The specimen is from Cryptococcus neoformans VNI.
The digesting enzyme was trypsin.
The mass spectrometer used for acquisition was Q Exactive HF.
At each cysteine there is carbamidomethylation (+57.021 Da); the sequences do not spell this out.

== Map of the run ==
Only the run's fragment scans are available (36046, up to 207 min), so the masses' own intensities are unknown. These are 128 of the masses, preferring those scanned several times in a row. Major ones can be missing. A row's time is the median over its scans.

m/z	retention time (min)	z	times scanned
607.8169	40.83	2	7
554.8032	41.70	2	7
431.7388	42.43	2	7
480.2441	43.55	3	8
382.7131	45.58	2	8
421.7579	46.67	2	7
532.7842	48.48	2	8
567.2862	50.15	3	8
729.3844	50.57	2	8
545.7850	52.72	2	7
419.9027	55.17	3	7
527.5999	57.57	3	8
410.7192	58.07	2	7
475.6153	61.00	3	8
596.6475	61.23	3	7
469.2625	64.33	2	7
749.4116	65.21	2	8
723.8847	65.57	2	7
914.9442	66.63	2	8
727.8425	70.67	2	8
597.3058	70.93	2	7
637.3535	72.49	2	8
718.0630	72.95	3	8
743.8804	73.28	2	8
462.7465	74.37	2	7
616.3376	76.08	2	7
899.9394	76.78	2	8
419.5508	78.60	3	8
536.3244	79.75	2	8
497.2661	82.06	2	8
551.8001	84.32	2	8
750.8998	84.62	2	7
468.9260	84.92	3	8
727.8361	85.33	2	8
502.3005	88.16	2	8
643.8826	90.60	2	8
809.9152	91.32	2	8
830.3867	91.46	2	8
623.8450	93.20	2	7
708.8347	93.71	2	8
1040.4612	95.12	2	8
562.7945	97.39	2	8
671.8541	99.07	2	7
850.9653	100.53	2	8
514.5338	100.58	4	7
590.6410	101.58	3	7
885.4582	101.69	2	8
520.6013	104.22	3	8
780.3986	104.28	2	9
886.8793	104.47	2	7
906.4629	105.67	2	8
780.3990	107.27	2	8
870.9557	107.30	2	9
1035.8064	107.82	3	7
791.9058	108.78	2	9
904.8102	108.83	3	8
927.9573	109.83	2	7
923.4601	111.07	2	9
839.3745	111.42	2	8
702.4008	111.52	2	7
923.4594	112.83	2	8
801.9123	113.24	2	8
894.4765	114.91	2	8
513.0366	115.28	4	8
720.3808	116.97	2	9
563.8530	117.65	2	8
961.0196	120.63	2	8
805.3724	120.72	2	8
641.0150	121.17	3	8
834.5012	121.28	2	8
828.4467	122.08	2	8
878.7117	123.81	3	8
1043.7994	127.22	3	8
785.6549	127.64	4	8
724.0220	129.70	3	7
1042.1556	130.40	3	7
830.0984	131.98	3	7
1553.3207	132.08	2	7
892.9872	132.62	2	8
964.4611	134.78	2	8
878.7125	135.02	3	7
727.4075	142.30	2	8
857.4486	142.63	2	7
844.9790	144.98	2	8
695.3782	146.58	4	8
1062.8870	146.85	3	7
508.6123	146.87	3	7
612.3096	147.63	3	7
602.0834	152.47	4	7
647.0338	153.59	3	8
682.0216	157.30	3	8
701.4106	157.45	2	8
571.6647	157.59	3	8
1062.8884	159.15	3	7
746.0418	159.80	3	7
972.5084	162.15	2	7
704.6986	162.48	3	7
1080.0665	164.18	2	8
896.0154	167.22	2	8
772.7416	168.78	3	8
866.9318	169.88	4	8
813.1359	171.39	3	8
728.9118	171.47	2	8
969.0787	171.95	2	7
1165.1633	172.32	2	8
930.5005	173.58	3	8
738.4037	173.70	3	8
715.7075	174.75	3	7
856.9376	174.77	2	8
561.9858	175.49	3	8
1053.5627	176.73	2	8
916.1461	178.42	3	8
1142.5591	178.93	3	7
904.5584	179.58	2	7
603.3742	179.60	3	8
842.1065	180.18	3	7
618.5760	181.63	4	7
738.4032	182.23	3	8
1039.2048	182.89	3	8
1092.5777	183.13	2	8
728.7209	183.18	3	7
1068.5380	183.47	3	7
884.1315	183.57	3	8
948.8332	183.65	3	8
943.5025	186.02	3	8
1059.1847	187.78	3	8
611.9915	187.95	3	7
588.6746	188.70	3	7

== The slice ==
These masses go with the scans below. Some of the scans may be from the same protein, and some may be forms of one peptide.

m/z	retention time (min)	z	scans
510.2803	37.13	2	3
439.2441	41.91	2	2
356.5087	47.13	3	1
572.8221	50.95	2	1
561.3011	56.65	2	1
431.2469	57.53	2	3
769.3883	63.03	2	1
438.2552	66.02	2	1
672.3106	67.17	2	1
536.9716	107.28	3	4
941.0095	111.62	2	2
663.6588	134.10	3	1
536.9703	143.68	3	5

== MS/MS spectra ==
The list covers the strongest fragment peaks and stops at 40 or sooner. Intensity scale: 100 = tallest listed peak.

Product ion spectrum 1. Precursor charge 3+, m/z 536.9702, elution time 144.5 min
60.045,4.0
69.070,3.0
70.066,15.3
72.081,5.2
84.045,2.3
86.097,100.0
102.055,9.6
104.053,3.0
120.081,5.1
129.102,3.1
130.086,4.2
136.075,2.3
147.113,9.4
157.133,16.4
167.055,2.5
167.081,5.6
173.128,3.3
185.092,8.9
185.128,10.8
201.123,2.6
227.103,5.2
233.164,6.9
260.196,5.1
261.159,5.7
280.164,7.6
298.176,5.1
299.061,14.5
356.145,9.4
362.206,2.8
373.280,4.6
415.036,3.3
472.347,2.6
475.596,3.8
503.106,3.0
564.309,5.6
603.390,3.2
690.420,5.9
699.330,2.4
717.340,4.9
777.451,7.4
Putative peptide: LAPSIPEDLYHLIK (about even)
Ions assigned:
147.113	y1+ +K
260.196	y2+ +I
373.280	y3+ +L
564.309	y9++
475.596	y12+++ +PSI
185.128	b2+ +LA
129.102	y1-H2O+
130.086	y1-NH3+
157.133	a2+
167.081	internal PS-H2O
173.128	internal SI-CO
185.092	internal PS
201.123	internal SI
227.103	internal PE
280.164	internal PSI-H2O
298.176	internal PSI
60.045	imm. S
70.066	imm. P
84.045	imm. E-H2O
86.097	imm. L/I
102.055	imm. E
136.075	imm. Y

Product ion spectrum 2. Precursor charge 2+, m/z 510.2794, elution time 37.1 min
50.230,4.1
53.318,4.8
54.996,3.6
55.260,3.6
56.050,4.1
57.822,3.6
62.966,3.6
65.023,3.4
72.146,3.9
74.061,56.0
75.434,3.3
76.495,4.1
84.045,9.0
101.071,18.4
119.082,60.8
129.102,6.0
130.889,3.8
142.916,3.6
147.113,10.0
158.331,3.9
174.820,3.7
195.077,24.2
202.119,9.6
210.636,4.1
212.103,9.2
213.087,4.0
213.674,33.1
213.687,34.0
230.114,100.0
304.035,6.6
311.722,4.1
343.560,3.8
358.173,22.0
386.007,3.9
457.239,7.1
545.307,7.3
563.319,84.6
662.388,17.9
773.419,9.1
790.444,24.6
Putative peptide: TQQVPATFK (almost certain)
Ions assigned:
147.113	y1+ +K
563.319	y5+
662.388	y6+ +V
790.444	y7+ +Q
230.114	b2+ +TQ
358.173	b3+ +Q
457.239	b4+ +V
129.102	y1-H2O+
545.307	y5-H2O+
773.419	y7-NH3+
212.103	b2-H2O+
213.087	b2-NH3+
74.061	a1+
202.119	a2+
84.045	imm. Q-NH3
101.071	imm. Q

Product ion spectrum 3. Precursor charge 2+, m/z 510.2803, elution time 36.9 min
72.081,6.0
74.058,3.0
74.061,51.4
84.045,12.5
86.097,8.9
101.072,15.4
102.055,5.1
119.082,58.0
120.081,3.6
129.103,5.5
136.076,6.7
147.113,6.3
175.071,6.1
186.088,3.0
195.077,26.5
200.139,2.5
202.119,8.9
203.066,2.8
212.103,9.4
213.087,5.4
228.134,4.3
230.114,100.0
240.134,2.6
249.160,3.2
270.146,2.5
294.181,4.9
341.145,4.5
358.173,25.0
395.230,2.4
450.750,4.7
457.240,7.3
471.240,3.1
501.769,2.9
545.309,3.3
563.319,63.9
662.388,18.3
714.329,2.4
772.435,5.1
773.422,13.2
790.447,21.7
Same precursor as scan 2 and at about the same time. Recurring here: that scan's b2+, b3+, b4+, y1+, y5+, y6+ and y7+.
Putative peptide: TQQVPATFK (almost certain)
Ions assigned:
147.113	y1+ +K
294.181	y2+ +F
395.230	y3+ +T
563.319	y5+ +PA
662.388	y6+ +V
790.447	y7+ +Q
230.114	b2+ +TQ
358.173	b3+ +Q
457.240	b4+ +V
129.103	y1-H2O+
545.309	y5-H2O+
772.435	y7-H2O+
773.422	y7-NH3+
450.750	y8-H2O++
212.103	b2-H2O+
213.087	b2-NH3+
341.145	b3-NH3+
74.061	a1+
202.119	a2+
501.769	parent-NH3++
200.139	internal QV-CO
228.134	internal QV
270.146	internal PAT
72.081	imm. V
84.045	imm. Q-NH3
101.072	imm. Q
120.081	imm. F

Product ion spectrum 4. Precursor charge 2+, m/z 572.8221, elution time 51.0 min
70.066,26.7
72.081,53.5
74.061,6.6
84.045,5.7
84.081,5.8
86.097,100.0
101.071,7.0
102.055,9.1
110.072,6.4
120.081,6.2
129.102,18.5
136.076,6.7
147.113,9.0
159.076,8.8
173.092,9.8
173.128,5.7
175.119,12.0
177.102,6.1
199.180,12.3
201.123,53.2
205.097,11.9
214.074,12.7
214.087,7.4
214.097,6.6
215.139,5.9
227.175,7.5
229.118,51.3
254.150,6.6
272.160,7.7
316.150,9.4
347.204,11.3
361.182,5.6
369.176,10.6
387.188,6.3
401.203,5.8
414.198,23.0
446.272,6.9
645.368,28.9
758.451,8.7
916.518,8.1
Putative peptide: not identified

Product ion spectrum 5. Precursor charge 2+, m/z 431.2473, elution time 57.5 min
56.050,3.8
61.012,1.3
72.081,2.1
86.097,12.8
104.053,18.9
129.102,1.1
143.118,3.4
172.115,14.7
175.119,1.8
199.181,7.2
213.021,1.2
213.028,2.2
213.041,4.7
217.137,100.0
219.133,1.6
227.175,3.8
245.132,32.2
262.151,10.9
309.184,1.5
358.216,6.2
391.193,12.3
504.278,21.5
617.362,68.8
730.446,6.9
Putative peptide: MILIESR (almost certain)
Ions assigned:
175.119	y1+ +R
262.151	y2+ +S
391.193	y3+ +E
504.278	y4+ +I
617.362	y5+ +L
309.184	y5++
730.446	y6+ +I
245.132	b2+ +MI
358.216	b3+ +L
217.137	a2+
199.181	internal IL-CO
227.175	internal IL
86.097	imm. L/I
104.053	imm. M

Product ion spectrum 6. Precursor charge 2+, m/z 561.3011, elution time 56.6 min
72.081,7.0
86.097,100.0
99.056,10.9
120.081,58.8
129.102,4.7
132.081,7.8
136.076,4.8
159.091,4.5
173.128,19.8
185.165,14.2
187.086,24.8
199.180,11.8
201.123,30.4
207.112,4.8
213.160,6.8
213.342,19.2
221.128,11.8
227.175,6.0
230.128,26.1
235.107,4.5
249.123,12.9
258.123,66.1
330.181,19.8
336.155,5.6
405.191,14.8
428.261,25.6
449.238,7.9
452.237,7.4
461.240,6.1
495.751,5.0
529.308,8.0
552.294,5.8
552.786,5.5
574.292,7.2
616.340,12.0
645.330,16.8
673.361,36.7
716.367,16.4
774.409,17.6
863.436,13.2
Putative peptide: ISFTGSTPVGR (almost certain)
Ions assigned:
428.261	y4+
529.308	y5+ +T
616.340	y6+ +S
673.361	y7+ +G
774.409	y8+ +T
461.240	y9++ +F
201.123	b2+ +IS
449.238	b4+ +FT
452.237	y9-H2O++
495.751	y10-H2O++
330.181	b3-H2O+
173.128	a2+
552.294	parent-H2O++
552.786	parent-NH3++
207.112	internal SF-CO
221.128	internal FT-CO
235.107	internal SF
249.123	internal FT
336.155	internal SFT
72.081	imm. V
86.097	imm. L/I
120.081	imm. F

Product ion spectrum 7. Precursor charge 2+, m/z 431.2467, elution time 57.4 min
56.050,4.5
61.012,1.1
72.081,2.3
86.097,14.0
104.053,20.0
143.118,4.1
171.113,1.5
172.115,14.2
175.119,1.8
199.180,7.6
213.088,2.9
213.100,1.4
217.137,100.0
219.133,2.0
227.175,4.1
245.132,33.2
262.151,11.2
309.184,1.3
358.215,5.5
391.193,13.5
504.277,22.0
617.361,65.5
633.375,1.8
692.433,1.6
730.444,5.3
The same precursor as scan 5 and at about the same time. The peaks in common include that scan's b3+, y1+, y2+, y3+, y4+, y5+, y5++ and y6+.
Putative peptide: MILIESR (almost certain)
Ions assigned:
175.119	y1+ +R
262.151	y2+ +S
391.193	y3+ +E
504.277	y4+ +I
617.361	y5+ +L
309.184	y5++
730.444	y6+ +I
245.132	b2+ +MI
358.215	b3+ +L
217.137	a2+
199.180	internal IL-CO
227.175	internal IL
86.097	imm. L/I
104.053	imm. M

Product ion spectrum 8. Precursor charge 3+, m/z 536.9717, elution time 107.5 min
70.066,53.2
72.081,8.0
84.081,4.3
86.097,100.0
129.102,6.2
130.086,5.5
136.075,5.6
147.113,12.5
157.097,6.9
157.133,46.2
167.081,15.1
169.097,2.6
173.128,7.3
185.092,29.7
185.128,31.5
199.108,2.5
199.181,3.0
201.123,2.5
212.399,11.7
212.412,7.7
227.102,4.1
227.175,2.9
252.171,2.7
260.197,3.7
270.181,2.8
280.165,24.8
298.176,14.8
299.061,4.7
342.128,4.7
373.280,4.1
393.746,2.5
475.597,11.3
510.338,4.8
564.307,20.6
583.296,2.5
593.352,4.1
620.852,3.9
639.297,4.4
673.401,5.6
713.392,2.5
Putative peptide: LAPSIPEDLYHLIK (almost certain)
Ions assigned:
147.113	y1+ +K
260.197	y2+ +I
373.280	y3+ +L
510.338	y4+ +H
673.401	y5+ +Y
393.746	y6++ +L
564.307	y9++ +PED
620.852	y10++ +I
475.597	y12+++ +PS
185.128	b2+ +LA
129.102	y1-H2O+
130.086	y1-NH3+
157.133	a2+
157.097	internal PS-CO
167.081	internal PS-H2O
169.097	internal AP
173.128	internal SI-CO
185.092	internal PS
199.108	internal PE-CO
199.181	internal LI-CO
201.123	internal SI
227.102	internal PE
227.175	internal LI
280.165	internal PSI-H2O
298.176	internal PSI
342.128	internal PED
639.297	internal PSIPED
70.066	imm. P
84.081	imm. K-NH3
86.097	imm. L/I
136.075	imm. Y

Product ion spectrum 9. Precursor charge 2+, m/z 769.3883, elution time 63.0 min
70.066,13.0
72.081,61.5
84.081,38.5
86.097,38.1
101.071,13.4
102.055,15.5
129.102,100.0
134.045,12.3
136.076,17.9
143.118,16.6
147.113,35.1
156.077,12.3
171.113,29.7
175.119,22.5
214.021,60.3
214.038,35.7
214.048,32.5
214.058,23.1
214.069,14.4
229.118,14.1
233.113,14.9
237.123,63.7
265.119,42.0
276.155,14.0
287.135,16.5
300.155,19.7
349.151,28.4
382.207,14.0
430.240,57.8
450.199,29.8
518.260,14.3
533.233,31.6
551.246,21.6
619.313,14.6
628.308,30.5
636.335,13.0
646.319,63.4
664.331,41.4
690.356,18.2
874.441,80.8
Putative peptide: TYGQTIPSPYPGTR (almost certain)
Ions assigned:
175.119	y1+ +R
430.240	y4+ +PGT
690.356	y6+ +PY
874.441	y8+ +PS
265.119	b2+ +TY
450.199	b4+ +GQ
551.246	b5+ +T
664.331	b6+ +I
533.233	b5-H2O+
646.319	b6-H2O+
237.123	a2+
636.335	a6+
287.135	internal GQT
349.151	internal YGQ
70.066	imm. P
86.097	imm. L/I
101.071	imm. Q
136.076	imm. Y

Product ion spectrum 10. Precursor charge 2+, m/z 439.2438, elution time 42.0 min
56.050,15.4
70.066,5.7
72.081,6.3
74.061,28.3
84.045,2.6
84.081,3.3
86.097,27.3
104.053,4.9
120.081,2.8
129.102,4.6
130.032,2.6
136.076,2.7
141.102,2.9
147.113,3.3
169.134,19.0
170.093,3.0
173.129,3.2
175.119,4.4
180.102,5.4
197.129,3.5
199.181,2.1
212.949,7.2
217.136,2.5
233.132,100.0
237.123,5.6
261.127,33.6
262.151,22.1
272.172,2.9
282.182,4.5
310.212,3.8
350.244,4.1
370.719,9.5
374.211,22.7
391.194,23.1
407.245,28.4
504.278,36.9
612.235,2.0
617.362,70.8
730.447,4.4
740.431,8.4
Compared with scan 5, this peptide measures about 15.99 Da heavier. Shared peaks include scan 5's y1+, y2+, y3+, y4+, y5+ and y6+. Shifted by that mass: scan 5's b2+ to 261.127, b3+ to 374.211.
Putative peptide: M(+15.99)ILIESR (almost certain)
Ions assigned:
175.119	y1+ +R
262.151	y2+ +S
391.194	y3+ +E
504.278	y4+ +I
617.362	y5+ +L
730.447	y6+ +I
261.127	b2+ +M(+15.99)I
374.211	b3+ +L
197.129	b2-CH4SO+
310.212	b3-CH4SO+
233.132	a2+
407.245	parent-CH4SO++
84.045	imm. E-H2O
86.097	imm. L/I
104.053	imm. M

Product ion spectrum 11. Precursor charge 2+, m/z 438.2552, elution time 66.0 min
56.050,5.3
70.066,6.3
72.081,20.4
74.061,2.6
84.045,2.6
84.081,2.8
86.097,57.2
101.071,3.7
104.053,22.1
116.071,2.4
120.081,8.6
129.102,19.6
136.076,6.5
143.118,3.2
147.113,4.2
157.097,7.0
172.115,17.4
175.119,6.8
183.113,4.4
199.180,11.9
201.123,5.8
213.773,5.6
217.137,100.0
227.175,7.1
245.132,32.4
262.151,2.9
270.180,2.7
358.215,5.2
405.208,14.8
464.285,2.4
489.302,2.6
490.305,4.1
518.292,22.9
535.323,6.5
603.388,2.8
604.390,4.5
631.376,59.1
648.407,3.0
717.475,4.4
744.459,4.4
Against scan 5, this peptide measures about 14.02 Da heavier. Shared peaks include that scan's b2+, b3+, y1+ and y2+. Moved by the same mass: scan 5's y3+ to 405.208, y4+ to 518.292, y5+ to 631.376, y6+ to 744.459.
Putative peptide: MILIE(+14.02)SR (highly likely)
Ions assigned:
175.119	y1+ +R
262.151	y2+ +S
405.208	y3+ +E(+14.02)
518.292	y4+ +I
631.376	y5+ +L
744.459	y6+ +I
245.132	b2+ +MI
358.215	b3+ +L
217.137	a2+
199.180	internal IL-CO
227.175	internal IL
86.097	imm. L/I
104.053	imm. M

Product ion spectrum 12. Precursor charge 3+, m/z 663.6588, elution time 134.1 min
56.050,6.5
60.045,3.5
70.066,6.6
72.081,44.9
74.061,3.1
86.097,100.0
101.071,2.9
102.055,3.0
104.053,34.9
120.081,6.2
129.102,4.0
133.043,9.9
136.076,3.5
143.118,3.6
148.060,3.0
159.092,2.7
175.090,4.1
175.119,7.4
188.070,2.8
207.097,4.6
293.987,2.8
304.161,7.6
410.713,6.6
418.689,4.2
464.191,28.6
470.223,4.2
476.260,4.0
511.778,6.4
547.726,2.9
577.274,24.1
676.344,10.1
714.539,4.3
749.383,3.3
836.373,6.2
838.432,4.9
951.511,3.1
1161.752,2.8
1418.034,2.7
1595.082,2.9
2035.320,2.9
Putative peptide: APAETPLSALAMCVLCER (almost certain)
Ions assigned:
175.119	y1+ +R
304.161	y2+ +E
464.191	y3+ +C
577.274	y4+ +L
676.344	y5+ +V
836.373	y6+ +C
418.689	y6++
470.223	b5+
838.432	b9+
951.511	b10+ +L
749.383	b8-H2O+
60.045	imm. S
70.066	imm. P
72.081	imm. V
74.061	imm. T
86.097	imm. L/I
102.055	imm. E
104.053	imm. M
133.043	imm. C(cam)

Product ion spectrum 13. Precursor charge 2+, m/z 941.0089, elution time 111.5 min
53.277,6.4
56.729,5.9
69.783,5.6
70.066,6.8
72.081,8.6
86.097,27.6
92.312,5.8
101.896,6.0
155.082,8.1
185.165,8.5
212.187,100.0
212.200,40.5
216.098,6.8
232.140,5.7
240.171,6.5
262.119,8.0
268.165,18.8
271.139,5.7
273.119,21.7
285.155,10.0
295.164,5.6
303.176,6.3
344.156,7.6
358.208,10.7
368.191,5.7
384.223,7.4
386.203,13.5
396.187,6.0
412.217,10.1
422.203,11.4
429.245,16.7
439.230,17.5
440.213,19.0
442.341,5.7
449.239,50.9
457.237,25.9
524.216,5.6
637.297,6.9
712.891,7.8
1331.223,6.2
Putative peptide: TNGLAPSIPEDLYHLIK (highly likely)
Ions assigned:
712.891	y12++
216.098	b2+ +TN
273.119	b3+ +G
386.203	b4+ +L
457.237	b5+ +A
368.191	b4-H2O+
439.230	b5-H2O+
440.213	b5-NH3+
358.208	a4+
429.245	a5+
285.155	internal NGL
70.066	imm. P
86.097	imm. L/I

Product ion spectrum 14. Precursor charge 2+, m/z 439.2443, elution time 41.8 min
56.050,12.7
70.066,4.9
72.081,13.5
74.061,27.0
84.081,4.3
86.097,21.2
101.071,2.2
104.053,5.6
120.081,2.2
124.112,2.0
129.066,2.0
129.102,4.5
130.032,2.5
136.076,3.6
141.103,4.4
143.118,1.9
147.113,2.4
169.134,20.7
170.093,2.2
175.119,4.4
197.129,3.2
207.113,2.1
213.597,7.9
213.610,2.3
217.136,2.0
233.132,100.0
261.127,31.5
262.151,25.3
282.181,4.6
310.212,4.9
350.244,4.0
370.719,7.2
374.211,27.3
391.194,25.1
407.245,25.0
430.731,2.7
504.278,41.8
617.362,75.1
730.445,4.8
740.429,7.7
The same precursor as scan 10 and at about the same time. Shared peaks include scan 10's b2+, b3+, y1+, y2+, y3+, y4+, y5+ and y6+.
Putative peptide: M(+15.99)ILIESR (almost certain)
Ions assigned:
175.119	y1+ +R
262.151	y2+ +S
391.194	y3+ +E
504.278	y4+ +I
617.362	y5+ +L
730.445	y6+ +I
261.127	b2+ +M(+15.99)I
374.211	b3+ +L
197.129	b2-CH4SO+
310.212	b3-CH4SO+
233.132	a2+
407.245	parent-CH4SO++
430.731	parent-NH3++
86.097	imm. L/I
104.053	imm. M

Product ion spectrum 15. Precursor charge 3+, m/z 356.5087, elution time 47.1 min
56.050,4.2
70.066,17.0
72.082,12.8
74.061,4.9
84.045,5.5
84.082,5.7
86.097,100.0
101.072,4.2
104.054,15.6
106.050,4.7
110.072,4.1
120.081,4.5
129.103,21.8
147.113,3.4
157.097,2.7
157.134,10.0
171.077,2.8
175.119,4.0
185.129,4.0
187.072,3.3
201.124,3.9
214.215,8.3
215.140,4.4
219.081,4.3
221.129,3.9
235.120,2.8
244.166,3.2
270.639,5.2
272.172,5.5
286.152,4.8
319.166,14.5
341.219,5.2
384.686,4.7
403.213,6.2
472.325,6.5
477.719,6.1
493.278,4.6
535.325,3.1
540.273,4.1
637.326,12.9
Putative peptide: LADMPHMPR (almost certain)
Ions assigned:
175.119	y1+ +R
272.172	y2+ +P
403.213	y3+ +M
540.273	y4+ +H
270.639	y4++
637.326	y5+ +P
319.166	y5++
384.686	y6++ +M
477.719	y8++ +AD
185.129	b2+ +LA
157.134	a2+
187.072	internal AD
235.120	internal PH
70.066	imm. P
86.097	imm. L/I
104.054	imm. M
110.072	imm. H

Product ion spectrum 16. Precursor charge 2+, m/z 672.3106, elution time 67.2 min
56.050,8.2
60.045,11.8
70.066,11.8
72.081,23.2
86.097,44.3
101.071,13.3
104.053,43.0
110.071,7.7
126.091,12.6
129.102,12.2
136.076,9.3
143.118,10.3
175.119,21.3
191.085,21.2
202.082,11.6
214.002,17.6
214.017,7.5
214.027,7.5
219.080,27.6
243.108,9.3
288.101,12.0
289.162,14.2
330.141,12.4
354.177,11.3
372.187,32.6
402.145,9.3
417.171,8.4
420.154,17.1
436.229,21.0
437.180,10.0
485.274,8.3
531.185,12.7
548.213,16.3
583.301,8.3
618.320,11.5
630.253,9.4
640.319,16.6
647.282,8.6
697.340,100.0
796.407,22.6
Putative peptide: unidentified

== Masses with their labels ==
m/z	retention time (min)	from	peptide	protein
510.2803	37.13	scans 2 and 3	TQQVPATFK	Small subunit ribosomal protein S13e (J9VKK2)
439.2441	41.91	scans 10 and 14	M(+15.99)ILIESR	Small subunit ribosomal protein S13e (J9VKK2)
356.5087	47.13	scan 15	LADMPHMPR	Succinate-semialdehyde dehydrogenase (J9VRT3)
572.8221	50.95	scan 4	unlabelled	-
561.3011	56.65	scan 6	ISFTGSTPVGR	Succinate-semialdehyde dehydrogenase (J9VRT3)
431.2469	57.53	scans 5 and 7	MILIESR	Small subunit ribosomal protein S13e (J9VKK2)
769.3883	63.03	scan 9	TYGQTIPSPYPGTR	Succinate-semialdehyde dehydrogenase (J9VRT3)
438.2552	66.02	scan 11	MILIE(+14.02)SR	Small subunit ribosomal protein S13e (J9VKK2)
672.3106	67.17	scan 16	unlabelled	-
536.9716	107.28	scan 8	LAPSIPEDLYHLIK	Small subunit ribosomal protein S13e (J9VKK2)
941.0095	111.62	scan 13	TNGLAPSIPEDLYHLIK	Small subunit ribosomal protein S13e (J9VKK2)
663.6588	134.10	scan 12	APAETPLSALAMCVLCER	Succinate-semialdehyde dehydrogenase (J9VRT3)
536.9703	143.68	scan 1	LAPSIPEDLYHLIK (uncertain)	Small subunit ribosomal protein S13e (J9VKK2), if the peptide is right

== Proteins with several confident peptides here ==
- Scans 2, 3, 5, 7, 8, 10, 11, 13 and 14: 4 peptides of Small subunit ribosomal protein S13e (CNAG_01153, J9VKK2). These scans cover residues 77-93, 115-121 and 132-140 of its 151 residues. Scan 1 may belong here too.
- Scans 6, 9, 12 and 15: 4 peptides of Succinate-semialdehyde dehydrogenase (CNAG_04467, J9VRT3). These scans cover residues 50-58, 137-150, 192-209 and 244-254 of its 500 residues.